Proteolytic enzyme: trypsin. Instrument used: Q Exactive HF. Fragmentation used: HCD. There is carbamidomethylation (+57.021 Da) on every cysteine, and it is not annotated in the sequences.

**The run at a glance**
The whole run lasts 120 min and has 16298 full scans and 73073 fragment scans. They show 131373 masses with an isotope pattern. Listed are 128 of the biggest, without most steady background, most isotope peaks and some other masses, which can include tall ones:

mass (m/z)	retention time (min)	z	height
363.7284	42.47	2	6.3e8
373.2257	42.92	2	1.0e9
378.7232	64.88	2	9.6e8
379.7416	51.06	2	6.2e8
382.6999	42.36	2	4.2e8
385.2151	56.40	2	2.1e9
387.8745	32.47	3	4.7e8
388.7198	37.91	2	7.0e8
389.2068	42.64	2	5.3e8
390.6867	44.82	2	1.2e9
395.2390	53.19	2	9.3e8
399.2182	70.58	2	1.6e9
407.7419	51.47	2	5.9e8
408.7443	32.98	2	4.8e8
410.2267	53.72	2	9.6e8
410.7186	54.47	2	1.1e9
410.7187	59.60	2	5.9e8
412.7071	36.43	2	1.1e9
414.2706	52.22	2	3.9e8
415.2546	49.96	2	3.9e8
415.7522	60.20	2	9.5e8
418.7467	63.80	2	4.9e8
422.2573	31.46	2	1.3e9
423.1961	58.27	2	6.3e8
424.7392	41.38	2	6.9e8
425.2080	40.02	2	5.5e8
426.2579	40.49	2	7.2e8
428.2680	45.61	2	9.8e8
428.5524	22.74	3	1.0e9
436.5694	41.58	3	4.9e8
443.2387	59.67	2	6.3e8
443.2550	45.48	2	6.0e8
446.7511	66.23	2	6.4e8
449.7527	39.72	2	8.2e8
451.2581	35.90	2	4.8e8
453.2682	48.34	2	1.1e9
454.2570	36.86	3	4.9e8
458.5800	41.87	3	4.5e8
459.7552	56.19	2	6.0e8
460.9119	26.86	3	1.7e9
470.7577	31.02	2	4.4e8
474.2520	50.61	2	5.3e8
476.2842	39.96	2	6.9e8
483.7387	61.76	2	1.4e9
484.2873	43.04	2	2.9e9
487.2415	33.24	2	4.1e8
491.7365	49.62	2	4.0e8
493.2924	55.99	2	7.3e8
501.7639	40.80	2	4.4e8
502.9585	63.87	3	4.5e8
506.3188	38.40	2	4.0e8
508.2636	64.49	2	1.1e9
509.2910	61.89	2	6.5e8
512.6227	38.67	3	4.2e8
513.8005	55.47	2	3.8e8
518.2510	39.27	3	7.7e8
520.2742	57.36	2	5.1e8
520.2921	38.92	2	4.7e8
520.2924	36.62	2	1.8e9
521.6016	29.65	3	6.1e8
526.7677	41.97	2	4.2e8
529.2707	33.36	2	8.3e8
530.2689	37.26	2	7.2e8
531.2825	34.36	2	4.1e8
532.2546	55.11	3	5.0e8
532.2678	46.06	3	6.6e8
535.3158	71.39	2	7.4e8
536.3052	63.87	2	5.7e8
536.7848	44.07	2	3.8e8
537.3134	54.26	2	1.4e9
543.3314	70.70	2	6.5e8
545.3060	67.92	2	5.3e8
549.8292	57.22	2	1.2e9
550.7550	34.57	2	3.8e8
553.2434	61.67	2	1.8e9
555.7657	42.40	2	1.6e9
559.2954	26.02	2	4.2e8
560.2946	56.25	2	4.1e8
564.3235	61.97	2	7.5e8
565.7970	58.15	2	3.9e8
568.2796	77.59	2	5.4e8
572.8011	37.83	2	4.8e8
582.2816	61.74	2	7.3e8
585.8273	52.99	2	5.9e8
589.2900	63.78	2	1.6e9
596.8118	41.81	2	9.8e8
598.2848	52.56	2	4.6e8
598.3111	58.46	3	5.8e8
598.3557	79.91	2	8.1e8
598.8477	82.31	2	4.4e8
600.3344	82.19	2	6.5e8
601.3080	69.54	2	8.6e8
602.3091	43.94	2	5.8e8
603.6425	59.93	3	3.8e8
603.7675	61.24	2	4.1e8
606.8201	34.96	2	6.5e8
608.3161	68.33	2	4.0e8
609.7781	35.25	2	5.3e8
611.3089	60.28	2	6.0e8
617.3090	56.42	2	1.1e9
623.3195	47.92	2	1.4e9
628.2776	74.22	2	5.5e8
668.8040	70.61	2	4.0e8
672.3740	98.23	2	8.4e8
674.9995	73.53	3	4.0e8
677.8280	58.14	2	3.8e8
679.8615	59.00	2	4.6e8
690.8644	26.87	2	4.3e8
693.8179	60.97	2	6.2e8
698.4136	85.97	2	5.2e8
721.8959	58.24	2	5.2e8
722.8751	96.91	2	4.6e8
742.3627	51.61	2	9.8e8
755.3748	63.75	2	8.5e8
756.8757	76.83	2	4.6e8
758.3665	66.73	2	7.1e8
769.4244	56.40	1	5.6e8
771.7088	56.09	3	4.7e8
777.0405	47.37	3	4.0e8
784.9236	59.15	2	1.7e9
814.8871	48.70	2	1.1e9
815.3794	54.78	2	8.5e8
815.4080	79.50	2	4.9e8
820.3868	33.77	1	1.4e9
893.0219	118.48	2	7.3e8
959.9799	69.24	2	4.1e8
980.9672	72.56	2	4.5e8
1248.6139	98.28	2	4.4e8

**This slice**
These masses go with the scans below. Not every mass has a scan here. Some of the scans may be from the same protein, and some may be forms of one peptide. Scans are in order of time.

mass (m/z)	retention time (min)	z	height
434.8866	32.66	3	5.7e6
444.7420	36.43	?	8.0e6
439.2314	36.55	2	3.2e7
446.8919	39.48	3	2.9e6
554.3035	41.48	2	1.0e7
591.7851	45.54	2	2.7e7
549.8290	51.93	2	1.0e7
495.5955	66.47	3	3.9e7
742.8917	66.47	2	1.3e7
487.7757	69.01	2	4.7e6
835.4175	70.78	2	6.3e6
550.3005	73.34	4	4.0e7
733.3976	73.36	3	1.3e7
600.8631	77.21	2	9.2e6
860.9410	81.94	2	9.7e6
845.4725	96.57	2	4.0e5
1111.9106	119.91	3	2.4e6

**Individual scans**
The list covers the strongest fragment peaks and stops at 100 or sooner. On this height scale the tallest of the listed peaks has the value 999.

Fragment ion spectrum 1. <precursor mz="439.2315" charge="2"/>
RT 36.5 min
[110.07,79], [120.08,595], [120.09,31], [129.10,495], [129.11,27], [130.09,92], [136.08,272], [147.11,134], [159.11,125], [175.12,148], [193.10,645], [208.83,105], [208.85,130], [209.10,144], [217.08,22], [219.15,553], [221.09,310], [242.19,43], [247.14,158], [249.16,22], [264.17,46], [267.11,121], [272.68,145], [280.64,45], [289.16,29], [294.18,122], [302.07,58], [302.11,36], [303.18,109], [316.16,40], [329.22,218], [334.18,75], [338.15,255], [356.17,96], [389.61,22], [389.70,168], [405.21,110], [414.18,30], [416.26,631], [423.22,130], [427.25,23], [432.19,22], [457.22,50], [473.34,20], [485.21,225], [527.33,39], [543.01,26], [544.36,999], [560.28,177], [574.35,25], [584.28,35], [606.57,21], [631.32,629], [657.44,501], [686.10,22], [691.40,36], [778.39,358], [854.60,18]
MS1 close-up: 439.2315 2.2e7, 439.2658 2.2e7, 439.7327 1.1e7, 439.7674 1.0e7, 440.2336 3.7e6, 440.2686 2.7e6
Ranked matches:
* VFAHEFK, probability 0.99
Source protein: UTP--glucose-1-phosphate uridylyltransferase (BSQ49_08840, A0A3Q8CXX7, Liquorilactobacillus hordei)
Fragment annotation: 147.11 is y1+, 294.18 is y2+, 423.22 is y3+, 560.28 is y4+, 280.64 is y4++, 631.32 is y5+, 316.16 is y5++, 778.39 is y6+, 389.70 is y6++, 247.14 is b2+, 584.28 is b5+, 129.10 is y1-H2O+, 130.09 is y1-NH3+, 405.21 is y3-H2O+, 219.15 is a2+, 338.15 is internal AHE, 356.17 is internal FAH, 414.18 is internal HEF, 485.21 is internal FAHE, 110.07 is H immonium, 120.08 is F immonium

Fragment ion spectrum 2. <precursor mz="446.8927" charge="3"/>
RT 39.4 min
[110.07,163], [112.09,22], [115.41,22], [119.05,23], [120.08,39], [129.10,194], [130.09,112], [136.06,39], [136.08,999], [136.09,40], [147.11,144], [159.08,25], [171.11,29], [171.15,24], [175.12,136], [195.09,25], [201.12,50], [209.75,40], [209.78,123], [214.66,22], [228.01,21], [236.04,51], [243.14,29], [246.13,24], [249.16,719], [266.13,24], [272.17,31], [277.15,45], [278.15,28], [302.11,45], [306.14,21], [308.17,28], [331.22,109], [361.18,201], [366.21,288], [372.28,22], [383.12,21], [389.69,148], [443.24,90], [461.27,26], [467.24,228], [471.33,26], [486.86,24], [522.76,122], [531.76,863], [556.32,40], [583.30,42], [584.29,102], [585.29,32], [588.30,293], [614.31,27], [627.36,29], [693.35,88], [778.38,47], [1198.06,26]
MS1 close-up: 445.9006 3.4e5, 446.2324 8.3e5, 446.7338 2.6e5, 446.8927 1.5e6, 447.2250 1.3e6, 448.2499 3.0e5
Ranked matches:
* YIESDSALERR, probability 0.99
Source protein: ATP-dependent Clp protease ATP-binding subunit ClpC (BSQ50_01225, A0A3Q8CBI2, Liquorilactobacillus nagelii)
Fragment annotation: 175.12 is y1+, 331.22 is y2+, 366.21 is y6++, 467.24 is y8++, 531.76 is y9++, 588.30 is y10++, 277.15 is b2+, 443.24 is y3-NH3+, 556.32 is y4-NH3+, 627.36 is y5-NH3+, 522.76 is y9-H2O++, 249.16 is a2+, 159.08 is internal SA, 243.14 is internal IE, 112.09 is R-NH3 immonium, 136.08 is Y immonium

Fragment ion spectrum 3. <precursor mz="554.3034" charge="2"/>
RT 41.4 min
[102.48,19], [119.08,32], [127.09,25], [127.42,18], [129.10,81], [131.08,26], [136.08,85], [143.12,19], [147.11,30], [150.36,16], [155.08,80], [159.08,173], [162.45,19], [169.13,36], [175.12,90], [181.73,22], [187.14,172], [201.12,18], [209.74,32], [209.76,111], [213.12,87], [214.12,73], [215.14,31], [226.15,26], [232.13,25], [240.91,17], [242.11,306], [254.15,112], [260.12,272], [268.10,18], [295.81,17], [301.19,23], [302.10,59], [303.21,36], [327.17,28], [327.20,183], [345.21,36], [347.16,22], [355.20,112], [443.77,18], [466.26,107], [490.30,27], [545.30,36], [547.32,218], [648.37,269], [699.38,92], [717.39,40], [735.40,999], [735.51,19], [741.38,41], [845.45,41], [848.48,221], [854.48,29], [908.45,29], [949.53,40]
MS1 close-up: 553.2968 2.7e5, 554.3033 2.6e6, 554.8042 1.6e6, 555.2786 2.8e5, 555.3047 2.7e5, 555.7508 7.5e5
Ranked matches:
* TGTISTGTTLR, probability 0.99
Source protein: Peptidoglycan-binding protein LysM (BSQ49_08835, A0A3S6QQB7, Liquorilactobacillus hordei)
Fragment annotation: 175.12 is y1+, 490.30 is y4+, 547.32 is y5+, 648.37 is y6+, 735.40 is y7+, 848.48 is y8+, 949.53 is y9+, 159.08 is b2+, 260.12 is b3+, 717.39 is y7-H2O+, 466.26 is y9-H2O++, 242.11 is b3-H2O+, 355.20 is b4-H2O+, 131.08 is a2+, 232.13 is a3+, 187.14 is internal TI-CO, 201.12 is internal IS, 215.14 is internal TI, 347.16 is internal STGT

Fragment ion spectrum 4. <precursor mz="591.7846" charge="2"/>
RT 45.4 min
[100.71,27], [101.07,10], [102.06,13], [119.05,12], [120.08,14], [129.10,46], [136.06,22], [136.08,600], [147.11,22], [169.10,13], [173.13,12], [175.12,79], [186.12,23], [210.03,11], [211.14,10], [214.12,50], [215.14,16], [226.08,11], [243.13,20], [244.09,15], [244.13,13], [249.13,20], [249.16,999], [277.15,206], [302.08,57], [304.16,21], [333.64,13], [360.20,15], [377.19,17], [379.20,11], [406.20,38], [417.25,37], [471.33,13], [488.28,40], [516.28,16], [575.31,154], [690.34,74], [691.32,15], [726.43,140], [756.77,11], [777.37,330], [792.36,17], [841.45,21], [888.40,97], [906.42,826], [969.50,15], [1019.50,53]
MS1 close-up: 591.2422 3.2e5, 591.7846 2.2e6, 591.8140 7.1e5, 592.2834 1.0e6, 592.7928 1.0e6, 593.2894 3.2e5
Ranked matches:
* YIESDSALER, probability 0.99
Source protein: ATP-dependent Clp protease ATP-binding subunit ClpC (BSQ50_01225, A0A3Q8CBI2, Liquorilactobacillus nagelii)
Fragment annotation: 175.12 is y1+, 304.16 is y2+, 417.25 is y3+, 488.28 is y4+, 575.31 is y5+, 690.34 is y6+, 777.37 is y7+, 906.42 is y8+, 1019.50 is y9+, 277.15 is b2+, 406.20 is b3+, 888.40 is y8-H2O+, 249.16 is a2+, 215.14 is internal IE-CO, 243.13 is internal IE, 102.06 is E immonium, 136.08 is Y immonium

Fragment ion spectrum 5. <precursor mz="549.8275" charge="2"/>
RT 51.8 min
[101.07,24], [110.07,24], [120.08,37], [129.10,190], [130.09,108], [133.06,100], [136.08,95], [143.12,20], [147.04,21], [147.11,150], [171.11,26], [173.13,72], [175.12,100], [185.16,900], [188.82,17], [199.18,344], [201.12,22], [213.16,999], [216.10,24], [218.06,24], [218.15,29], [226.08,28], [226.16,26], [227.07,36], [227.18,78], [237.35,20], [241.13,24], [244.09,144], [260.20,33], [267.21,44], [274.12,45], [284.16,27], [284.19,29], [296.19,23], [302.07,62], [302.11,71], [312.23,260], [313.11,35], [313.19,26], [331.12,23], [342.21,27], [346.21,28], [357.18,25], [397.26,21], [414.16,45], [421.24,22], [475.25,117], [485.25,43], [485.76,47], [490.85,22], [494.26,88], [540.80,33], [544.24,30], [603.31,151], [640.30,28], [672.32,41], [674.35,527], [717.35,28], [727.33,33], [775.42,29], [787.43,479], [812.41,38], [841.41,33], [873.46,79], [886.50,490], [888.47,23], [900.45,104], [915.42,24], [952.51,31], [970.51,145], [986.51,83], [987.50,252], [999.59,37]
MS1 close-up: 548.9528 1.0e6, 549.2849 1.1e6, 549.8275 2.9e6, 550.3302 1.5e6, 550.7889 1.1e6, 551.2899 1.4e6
Ranked matches:
* VLVIAQEQAK, probability 0.99
Source protein: ATP-dependent Clp protease ATP-binding subunit ClpC (BSQ50_01225, A0A3Q8CBI2, Liquorilactobacillus nagelii)
Fragment annotation: 147.11 is y1+, 218.15 is y2+, 346.21 is y3+, 475.25 is y4+, 603.31 is y5+, 674.35 is y6+, 787.43 is y7+, 886.50 is y8+, 999.59 is y9+, 213.16 is b2+, 312.23 is b3+, 129.10 is y1-H2O+, 130.09 is y1-NH3+, 201.12 is y2-NH3+, 185.16 is a2+, 284.19 is internal VIA, 313.19 is internal IAQ, 101.07 is Q immonium

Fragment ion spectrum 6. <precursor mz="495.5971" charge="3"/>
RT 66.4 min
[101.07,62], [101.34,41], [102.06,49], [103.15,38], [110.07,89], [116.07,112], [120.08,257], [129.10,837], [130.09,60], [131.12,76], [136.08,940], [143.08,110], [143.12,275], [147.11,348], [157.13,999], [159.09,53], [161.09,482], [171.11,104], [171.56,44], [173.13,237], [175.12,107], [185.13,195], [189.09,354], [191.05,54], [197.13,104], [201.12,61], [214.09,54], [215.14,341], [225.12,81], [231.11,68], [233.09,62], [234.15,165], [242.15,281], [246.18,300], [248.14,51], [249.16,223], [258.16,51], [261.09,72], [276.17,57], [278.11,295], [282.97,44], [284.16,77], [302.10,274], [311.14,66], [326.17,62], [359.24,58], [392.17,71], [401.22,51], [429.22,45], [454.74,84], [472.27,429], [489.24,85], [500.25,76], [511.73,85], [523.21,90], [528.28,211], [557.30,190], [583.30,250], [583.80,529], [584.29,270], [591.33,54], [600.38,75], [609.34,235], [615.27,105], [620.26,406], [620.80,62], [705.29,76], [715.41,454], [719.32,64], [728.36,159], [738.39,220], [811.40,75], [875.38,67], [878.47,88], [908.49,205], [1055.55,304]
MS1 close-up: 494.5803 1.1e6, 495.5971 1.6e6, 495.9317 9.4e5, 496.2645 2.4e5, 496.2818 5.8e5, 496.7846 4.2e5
Ranked matches:
* TSIQFGLEHPEVK, probability 0.99
Source protein: UTP--glucose-1-phosphate uridylyltransferase (BSQ49_08840, A0A3Q8CXX7, Liquorilactobacillus hordei)
Fragment annotation: 147.11 is y1+, 246.18 is y2+, 472.27 is y4+, 609.34 is y5+, 908.49 is y8+, 454.74 is y8++, 1055.55 is y9+, 528.28 is y9++, 189.09 is b2+, 129.10 is y1-H2O+, 130.09 is y1-NH3+, 591.33 is y5-H2O+, 583.30 is y10-H2O++, 583.80 is y10-NH3++, 284.16 is b3-H2O+, 161.09 is a2+, 326.17 is internal PEV, 101.07 is Q immonium, 102.06 is E immonium, 110.07 is H immonium, 120.08 is F immonium

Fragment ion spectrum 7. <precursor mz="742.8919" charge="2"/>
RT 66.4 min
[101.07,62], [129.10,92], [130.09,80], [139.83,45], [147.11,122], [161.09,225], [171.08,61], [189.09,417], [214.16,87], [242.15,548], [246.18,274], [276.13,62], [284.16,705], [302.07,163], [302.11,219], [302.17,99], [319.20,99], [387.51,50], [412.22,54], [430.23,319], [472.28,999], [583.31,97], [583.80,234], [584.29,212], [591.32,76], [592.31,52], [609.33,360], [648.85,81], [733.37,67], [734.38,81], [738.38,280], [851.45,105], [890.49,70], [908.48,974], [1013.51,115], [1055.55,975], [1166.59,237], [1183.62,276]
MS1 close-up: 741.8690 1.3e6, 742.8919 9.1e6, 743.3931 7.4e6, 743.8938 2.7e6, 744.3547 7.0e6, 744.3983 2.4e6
Same neutral mass as scan 6, in a different charge state and at about the same time. The peaks in common include that scan's b2+, y1+, y2+, y4+, y5+, y8+ and y9+.
Ranked matches:
* TSIQFGLEHPEVK, probability 0.99
Source protein: UTP--glucose-1-phosphate uridylyltransferase (BSQ49_08840, A0A3Q8CXX7, Liquorilactobacillus hordei)
Fragment annotation: 147.11 is y1+, 246.18 is y2+, 472.28 is y4+, 609.33 is y5+, 738.38 is y6+, 851.45 is y7+, 908.48 is y8+, 1055.55 is y9+, 1183.62 is y10+, 592.31 is y10++, 648.85 is y11++, 189.09 is b2+, 302.17 is b3+, 430.23 is b4+, 1013.51 is b9+, 129.10 is y1-H2O+, 130.09 is y1-NH3+, 591.32 is y5-H2O+, 1166.59 is y10-NH3+, 583.80 is y10-NH3++, 171.08 is b2-H2O+, 284.16 is b3-H2O+, 412.22 is b4-H2O+, 161.09 is a2+, 734.38 is parent-NH3++, 214.16 is internal IQ-CO, 242.15 is internal IQ, 276.13 is internal QF, 101.07 is Q immonium

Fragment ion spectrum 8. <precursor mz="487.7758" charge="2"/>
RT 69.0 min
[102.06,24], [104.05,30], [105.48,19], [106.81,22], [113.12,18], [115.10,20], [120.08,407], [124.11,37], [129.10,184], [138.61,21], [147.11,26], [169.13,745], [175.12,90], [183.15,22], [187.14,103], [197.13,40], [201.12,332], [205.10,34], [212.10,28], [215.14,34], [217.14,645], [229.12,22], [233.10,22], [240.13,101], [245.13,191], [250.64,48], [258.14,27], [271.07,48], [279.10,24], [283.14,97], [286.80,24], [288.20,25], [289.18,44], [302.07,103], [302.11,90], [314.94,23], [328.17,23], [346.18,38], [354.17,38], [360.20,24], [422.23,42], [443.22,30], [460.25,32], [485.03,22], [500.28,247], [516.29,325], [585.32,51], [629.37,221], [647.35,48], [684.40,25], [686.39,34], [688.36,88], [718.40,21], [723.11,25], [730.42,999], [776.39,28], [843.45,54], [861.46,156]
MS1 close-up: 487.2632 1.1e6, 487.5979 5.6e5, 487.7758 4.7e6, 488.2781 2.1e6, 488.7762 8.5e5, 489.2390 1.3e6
Ranked matches:
* LMTLNNLR, probability 0.99
Source protein: Peptidoglycan-binding protein LysM (BSQ49_08835, A0A3S6QQB7, Liquorilactobacillus hordei)
Fragment annotation: 175.12 is y1+, 288.20 is y2+, 516.29 is y4+, 629.37 is y5+, 730.42 is y6+, 861.46 is y7+, 245.13 is b2+, 346.18 is b3+, 843.45 is y7-H2O+, 422.23 is y7-H2O++, 217.14 is a2+, 187.14 is internal TL-CO, 197.13 is internal TL-H2O, 205.10 is internal MT-CO, 215.14 is internal TL, 233.10 is internal MT, 104.05 is M immonium
Apparently also in the isolation window: DIEKVVEFPNAAK [z=3] - 147.11 is y1+, 229.12 is b2+, 289.18 is y3+, 500.28 is y5+, 585.32 is b5+, 647.35 is y6+, 684.40 is b6+, 776.39 is y7+

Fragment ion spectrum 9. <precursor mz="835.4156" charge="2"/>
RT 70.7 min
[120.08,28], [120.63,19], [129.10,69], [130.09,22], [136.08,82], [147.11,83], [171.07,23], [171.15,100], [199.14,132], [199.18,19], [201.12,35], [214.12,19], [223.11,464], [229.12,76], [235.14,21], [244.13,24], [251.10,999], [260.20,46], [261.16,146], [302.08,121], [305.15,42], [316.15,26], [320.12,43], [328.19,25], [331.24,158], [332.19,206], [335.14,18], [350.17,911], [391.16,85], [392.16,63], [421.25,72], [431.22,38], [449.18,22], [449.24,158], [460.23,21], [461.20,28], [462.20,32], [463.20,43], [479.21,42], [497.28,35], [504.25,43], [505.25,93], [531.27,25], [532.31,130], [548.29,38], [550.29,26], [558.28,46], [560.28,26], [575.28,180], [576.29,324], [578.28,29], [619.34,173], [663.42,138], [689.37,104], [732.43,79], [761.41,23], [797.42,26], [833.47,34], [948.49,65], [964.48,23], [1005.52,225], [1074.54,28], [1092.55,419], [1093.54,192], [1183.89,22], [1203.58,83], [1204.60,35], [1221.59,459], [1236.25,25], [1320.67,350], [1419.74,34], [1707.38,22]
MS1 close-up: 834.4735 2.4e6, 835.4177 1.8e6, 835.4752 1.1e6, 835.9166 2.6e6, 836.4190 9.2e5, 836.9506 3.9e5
Ranked matches:
* SYVVESGDTLSSIANK, probability 0.99
Source protein: Peptidoglycan-binding protein LysM (BSQ49_08835, A0A3S6QQB7, Liquorilactobacillus hordei)
Fragment annotation: 147.11 is y1+, 261.16 is y2+, 332.19 is y3+, 532.31 is y5+, 619.34 is y6+, 732.43 is y7+, 833.47 is y8+, 948.49 is y9+, 1005.52 is y10+, 1092.55 is y11+, 1221.59 is y12+, 1320.67 is y13+, 1419.74 is y14+, 251.10 is b2+, 350.17 is b3+, 449.24 is b4+, 578.28 is b5+, 129.10 is y1-H2O+, 130.09 is y1-NH3+, 244.13 is y2-NH3+, 1074.54 is y11-H2O+, 1203.58 is y12-H2O+, 431.22 is b4-H2O+, 560.28 is b5-H2O+, 223.11 is a2+, 421.25 is a4+, 550.29 is a5+, 171.15 is internal VV-CO, 199.14 is internal VV, 201.12 is internal LS, 229.12 is internal VE, 316.15 is internal VES, 328.19 is internal VVE, 136.08 is Y immonium

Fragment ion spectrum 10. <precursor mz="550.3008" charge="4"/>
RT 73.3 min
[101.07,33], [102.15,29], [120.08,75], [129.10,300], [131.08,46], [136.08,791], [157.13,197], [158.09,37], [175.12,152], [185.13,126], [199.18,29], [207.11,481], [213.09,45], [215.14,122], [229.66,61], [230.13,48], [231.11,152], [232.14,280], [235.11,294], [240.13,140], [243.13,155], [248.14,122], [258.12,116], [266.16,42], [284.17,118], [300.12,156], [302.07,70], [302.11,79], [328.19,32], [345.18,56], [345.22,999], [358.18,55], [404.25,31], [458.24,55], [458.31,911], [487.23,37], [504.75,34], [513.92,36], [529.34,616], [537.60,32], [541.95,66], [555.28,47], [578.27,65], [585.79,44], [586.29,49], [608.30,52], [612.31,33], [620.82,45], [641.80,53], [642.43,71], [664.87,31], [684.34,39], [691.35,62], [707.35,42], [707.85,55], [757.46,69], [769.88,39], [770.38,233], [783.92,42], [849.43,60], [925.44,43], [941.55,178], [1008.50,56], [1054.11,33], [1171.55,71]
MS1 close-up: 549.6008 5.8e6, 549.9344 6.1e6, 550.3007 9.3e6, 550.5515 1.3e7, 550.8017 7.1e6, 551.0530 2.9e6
Ranked matches:
* QFVEKPDVDKAPSDLAIIGR, probability 0.90
Source protein: UTP--glucose-1-phosphate uridylyltransferase (BSQ49_08840, A0A3Q8CXX7, Liquorilactobacillus hordei)
Fragment annotation: 175.12 is y1+, 232.14 is y2+, 345.22 is y3+, 458.31 is y4+, 229.66 is y4++, 529.34 is y5+, 642.43 is y6+, 757.46 is y7+, 941.55 is y9+, 783.92 is y15++, 158.09 is y1-NH3+, 328.19 is y3-NH3+, 258.12 is b2-H2O+, 358.18 is b3-NH3+, 620.82 is b11-NH3++, 769.88 is b14-H2O++, 101.07 is a1+, 248.14 is a2+, 157.13 is internal LA-CO, 185.13 is internal LA, 213.09 is internal PD, 300.12 is internal PSD, 555.28 is internal PDVDK, 120.08 is F immonium

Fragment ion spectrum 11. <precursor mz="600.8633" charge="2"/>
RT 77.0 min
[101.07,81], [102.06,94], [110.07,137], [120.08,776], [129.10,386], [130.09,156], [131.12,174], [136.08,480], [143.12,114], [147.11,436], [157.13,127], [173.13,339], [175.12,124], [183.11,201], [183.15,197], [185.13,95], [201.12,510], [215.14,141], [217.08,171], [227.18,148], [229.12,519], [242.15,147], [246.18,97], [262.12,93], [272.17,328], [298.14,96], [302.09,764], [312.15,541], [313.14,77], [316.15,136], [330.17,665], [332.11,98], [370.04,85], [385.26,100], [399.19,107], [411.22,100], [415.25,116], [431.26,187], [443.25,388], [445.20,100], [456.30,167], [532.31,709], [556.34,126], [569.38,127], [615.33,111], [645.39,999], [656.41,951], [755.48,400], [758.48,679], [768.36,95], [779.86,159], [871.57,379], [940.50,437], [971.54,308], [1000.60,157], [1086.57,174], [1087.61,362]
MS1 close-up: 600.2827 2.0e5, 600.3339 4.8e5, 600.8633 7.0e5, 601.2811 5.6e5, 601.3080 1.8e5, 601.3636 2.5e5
Ranked matches:
* LSELLITGQVK, probability 0.99
Source protein: ATP-dependent Clp protease ATP-binding subunit ClpC (BSQ50_01225, A0A3Q8CBI2, Liquorilactobacillus nagelii)
Fragment annotation: 147.11 is y1+, 246.18 is y2+, 431.26 is y4+, 532.31 is y5+, 645.39 is y6+, 758.48 is y7+, 871.57 is y8+, 1000.60 is y9+, 201.12 is b2+, 330.17 is b3+, 443.25 is b4+, 556.34 is b5+, 129.10 is y1-H2O+, 130.09 is y1-NH3+, 183.11 is b2-H2O+, 312.15 is b3-H2O+, 173.13 is a2+, 215.14 is internal IT, 217.08 is internal SE, 227.18 is internal LL, 101.07 is Q immonium, 102.06 is E immonium

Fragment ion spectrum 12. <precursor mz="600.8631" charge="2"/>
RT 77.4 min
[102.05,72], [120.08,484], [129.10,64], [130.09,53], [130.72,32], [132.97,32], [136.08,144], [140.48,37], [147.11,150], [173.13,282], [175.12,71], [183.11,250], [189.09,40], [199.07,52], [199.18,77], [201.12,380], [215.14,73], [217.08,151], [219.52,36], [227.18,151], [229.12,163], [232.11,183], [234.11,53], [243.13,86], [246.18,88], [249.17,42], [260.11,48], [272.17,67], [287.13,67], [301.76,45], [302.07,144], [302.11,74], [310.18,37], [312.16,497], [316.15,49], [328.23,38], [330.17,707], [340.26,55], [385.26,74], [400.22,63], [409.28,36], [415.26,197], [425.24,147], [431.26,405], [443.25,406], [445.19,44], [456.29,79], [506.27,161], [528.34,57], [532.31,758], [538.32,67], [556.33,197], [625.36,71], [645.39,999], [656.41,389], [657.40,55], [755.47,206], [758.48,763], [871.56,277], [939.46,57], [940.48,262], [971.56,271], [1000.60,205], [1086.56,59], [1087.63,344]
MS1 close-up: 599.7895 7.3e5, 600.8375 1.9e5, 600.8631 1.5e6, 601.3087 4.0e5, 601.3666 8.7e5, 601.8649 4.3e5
The same precursor as scan 11 and at about the same time. The peaks in common include that scan's y1+, y2+, y4+, y5+, y6+, y7+, y8+ and y9+.
Ranked matches:
* LSELLITGQVK, probability 0.99
Source protein: ATP-dependent Clp protease ATP-binding subunit ClpC (BSQ50_01225, A0A3Q8CBI2, Liquorilactobacillus nagelii)
Fragment annotation: 147.11 is y1+, 246.18 is y2+, 431.26 is y4+, 532.31 is y5+, 645.39 is y6+, 758.48 is y7+, 871.56 is y8+, 1000.60 is y9+, 1087.63 is y10+, 201.12 is b2+, 330.17 is b3+, 443.25 is b4+, 556.33 is b5+, 129.10 is y1-H2O+, 130.09 is y1-NH3+, 183.11 is b2-H2O+, 312.16 is b3-H2O+, 425.24 is b4-H2O+, 538.32 is b5-H2O+, 173.13 is a2+, 415.26 is a4+, 528.34 is a5+, 189.09 is internal SE-CO, 199.07 is internal SE-H2O, 199.18 is internal LL-CO, 215.14 is internal IT, 217.08 is internal SE, 227.18 is internal LL, 243.13 is internal EL, 287.13 is internal TGQ, 328.23 is internal LIT, 340.26 is internal LLI, 400.22 is internal ITGQ, 102.05 is E immonium

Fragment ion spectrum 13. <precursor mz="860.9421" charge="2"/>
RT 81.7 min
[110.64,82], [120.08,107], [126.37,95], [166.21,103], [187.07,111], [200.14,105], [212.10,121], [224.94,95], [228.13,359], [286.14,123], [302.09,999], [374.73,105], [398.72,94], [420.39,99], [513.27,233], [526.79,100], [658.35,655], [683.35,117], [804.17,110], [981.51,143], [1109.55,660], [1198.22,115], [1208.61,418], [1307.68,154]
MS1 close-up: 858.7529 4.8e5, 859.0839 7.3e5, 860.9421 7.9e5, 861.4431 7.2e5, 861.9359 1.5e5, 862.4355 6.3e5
Ranked matches:
* GEVQVVGATTLDEFQK, probability 0.90
Source protein: ATP-dependent Clp protease ATP-binding subunit ClpC (BSQ50_01225, A0A3Q8CBI2, Liquorilactobacillus nagelii)
Fragment annotation: 1109.55 is y10+, 1208.61 is y11+, 1307.68 is y12+, 187.07 is b2+, 286.14 is b3+, 513.27 is b5+, 228.13 is internal VGA, 120.08 is F immonium

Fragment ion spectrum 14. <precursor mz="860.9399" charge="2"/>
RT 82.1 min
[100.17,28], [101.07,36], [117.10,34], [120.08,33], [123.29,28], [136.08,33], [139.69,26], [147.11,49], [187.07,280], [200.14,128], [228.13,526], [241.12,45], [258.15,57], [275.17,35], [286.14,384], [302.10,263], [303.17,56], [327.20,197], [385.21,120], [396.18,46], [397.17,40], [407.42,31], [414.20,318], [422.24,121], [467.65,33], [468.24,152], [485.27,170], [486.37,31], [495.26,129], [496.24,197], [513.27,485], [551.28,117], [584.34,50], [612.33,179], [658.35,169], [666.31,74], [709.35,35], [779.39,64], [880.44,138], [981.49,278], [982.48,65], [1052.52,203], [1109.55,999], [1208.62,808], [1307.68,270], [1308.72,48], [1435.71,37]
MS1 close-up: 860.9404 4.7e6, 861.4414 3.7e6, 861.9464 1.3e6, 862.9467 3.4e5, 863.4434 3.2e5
Same precursor as scan 13 and at about the same time. The peaks in common include scan 13's b2+, b3+, b5+, y10+, y11+ and y12+.
Ranked matches:
* GEVQVVGATTLDEFQK, probability 0.99
Source protein: ATP-dependent Clp protease ATP-binding subunit ClpC (BSQ50_01225, A0A3Q8CBI2, Liquorilactobacillus nagelii)
Fragment annotation: 147.11 is y1+, 275.17 is y2+, 422.24 is y3+, 551.28 is y4+, 666.31 is y5+, 779.39 is y6+, 880.44 is y7+, 981.49 is y8+, 1052.52 is y9+, 1109.55 is y10+, 1208.62 is y11+, 1307.68 is y12+, 187.07 is b2+, 286.14 is b3+, 414.20 is b4+, 513.27 is b5+, 612.33 is b6+, 396.18 is b4-H2O+, 397.17 is b4-NH3+, 495.26 is b5-H2O+, 496.24 is b5-NH3+, 258.15 is a3+, 485.27 is a5+, 584.34 is a6+, 200.14 is internal VQ-CO, 228.13 is internal VQ, 327.20 is internal VQV, 101.07 is Q immonium, 120.08 is F immonium

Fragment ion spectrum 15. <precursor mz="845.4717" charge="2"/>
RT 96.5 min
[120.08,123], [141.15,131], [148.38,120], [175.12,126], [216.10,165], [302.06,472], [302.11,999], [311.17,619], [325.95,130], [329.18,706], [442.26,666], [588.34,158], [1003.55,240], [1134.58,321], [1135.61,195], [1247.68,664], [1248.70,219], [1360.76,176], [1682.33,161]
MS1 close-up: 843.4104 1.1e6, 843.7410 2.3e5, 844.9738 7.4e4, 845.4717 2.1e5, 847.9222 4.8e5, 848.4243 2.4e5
Ranked matches:
* NTIIIMTSNLGATALR via the M+1 peak, probability 0.90
Source protein: ATP-dependent Clp protease ATP-binding subunit ClpC (BSQ50_01225, A0A3Q8CBI2, Liquorilactobacillus nagelii)
Fragment annotation: 175.12 is y1+, 588.34 is y6+, 1003.55 is y10+, 1134.58 is y11+, 1247.68 is y12+, 1360.76 is y13+, 216.10 is b2+, 329.18 is b3+, 442.26 is b4+, 311.17 is b3-H2O+

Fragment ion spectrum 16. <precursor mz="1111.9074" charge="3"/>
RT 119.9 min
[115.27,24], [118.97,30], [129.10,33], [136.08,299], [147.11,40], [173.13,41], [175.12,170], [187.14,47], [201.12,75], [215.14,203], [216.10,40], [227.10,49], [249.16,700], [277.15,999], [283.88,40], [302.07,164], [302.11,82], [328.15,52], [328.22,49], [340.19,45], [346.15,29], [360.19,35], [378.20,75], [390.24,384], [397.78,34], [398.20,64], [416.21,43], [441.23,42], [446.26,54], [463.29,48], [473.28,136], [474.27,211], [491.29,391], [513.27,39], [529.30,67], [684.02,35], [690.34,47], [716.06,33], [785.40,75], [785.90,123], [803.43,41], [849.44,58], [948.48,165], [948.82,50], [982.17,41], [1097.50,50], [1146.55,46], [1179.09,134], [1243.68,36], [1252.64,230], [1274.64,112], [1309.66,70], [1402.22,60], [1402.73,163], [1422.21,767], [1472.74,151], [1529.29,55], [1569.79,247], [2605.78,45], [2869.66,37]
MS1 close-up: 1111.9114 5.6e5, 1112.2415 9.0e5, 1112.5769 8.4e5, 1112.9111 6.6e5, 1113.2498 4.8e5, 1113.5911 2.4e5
Ranked matches:
* YLLTPEIFGMLETQKPGAGNEIQLTDAIDR, probability 0.90
Source protein: UTP--glucose-1-phosphate uridylyltransferase (BSQ49_08840, A0A3Q8CXX7, Liquorilactobacillus hordei)
Fragment annotation: 175.12 is y1+, 474.27 is y4+, 690.34 is y6+, 803.43 is y7+, 1472.74 is y14+, 1569.79 is y15+, 785.40 is y15++, 849.44 is y16++, 1179.09 is y22++, 1252.64 is y23++, 1422.21 is y26++, 982.17 is y27+++, 1529.29 is y28++, 277.15 is b2+, 390.24 is b3+, 491.29 is b4+, 473.28 is b4-H2O+, 249.16 is a2+, 463.29 is a4+, 187.14 is internal LT-CO, 215.14 is internal LT, 227.10 is internal PE, 328.15 is internal TPE, 328.22 is internal LLT, 340.19 is internal PEI, 441.23 is internal LTPE, 136.08 is Y immonium, 785.90 is y15++ iso1

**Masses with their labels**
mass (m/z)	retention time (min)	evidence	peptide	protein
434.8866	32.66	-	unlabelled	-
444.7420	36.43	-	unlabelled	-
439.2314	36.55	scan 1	VFAHEFK	UTP--glucose-1-phosphate uridylyltransferase (A0A3Q8CXX7)
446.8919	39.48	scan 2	YIESDSALERR	ATP-dependent Clp protease ATP-binding subunit ClpC (A0A3Q8CBI2)
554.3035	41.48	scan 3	TGTISTGTTLR	Peptidoglycan-binding protein LysM (A0A3S6QQB7)
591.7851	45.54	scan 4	YIESDSALER	ATP-dependent Clp protease ATP-binding subunit ClpC (A0A3Q8CBI2)
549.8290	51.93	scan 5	VLVIAQEQAK	ATP-dependent Clp protease ATP-binding subunit ClpC (A0A3Q8CBI2)
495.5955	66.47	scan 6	TSIQFGLEHPEVK	UTP--glucose-1-phosphate uridylyltransferase (A0A3Q8CXX7)
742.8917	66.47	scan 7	TSIQFGLEHPEVK	UTP--glucose-1-phosphate uridylyltransferase (A0A3Q8CXX7)
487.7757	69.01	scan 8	LMTLNNLR	Peptidoglycan-binding protein LysM (A0A3S6QQB7)
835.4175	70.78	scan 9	SYVVESGDTLSSIANK	Peptidoglycan-binding protein LysM (A0A3S6QQB7)
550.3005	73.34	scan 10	QFVEKPDVDKAPSDLAIIGR	UTP--glucose-1-phosphate uridylyltransferase (A0A3Q8CXX7)
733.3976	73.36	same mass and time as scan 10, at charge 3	QFVEKPDVDKAPSDLAIIGR	UTP--glucose-1-phosphate uridylyltransferase (A0A3Q8CXX7)
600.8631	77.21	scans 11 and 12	LSELLITGQVK	ATP-dependent Clp protease ATP-binding subunit ClpC (A0A3Q8CBI2)
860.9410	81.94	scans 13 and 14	GEVQVVGATTLDEFQK	ATP-dependent Clp protease ATP-binding subunit ClpC (A0A3Q8CBI2)
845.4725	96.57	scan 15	NTIIIMTSNLGATALR via the M+1 peak	ATP-dependent Clp protease ATP-binding subunit ClpC (A0A3Q8CBI2)
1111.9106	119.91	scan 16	YLLTPEIFGMLETQKPGAGNEIQLTDAIDR	UTP--glucose-1-phosphate uridylyltransferase (A0A3Q8CXX7)

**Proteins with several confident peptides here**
- Scans 1, 6, 7, 10 and 16: 4 peptides of UTP--glucose-1-phosphate uridylyltransferase (BSQ49_08840, A0A3Q8CXX7, Liquorilactobacillus hordei). These scans cover residues 186-235, 242-248 and 263-275 of its 290 residues.
- Scans 2, 4, 5, 11, 12, 13, 14 and 15: 6 peptides of ATP-dependent Clp protease ATP-binding subunit ClpC (BSQ50_01225, A0A3Q8CBI2, Liquorilactobacillus nagelii). These scans cover residues 12-21, 310-336, 652-667 and 778-788 of its 821 residues.
- Scans 3, 8 and 9: 3 peptides of Peptidoglycan-binding protein LysM (BSQ49_08835, A0A3S6QQB7, Liquorilactobacillus hordei). These scans cover residues 123-138 and 146-164 of its 181 residues.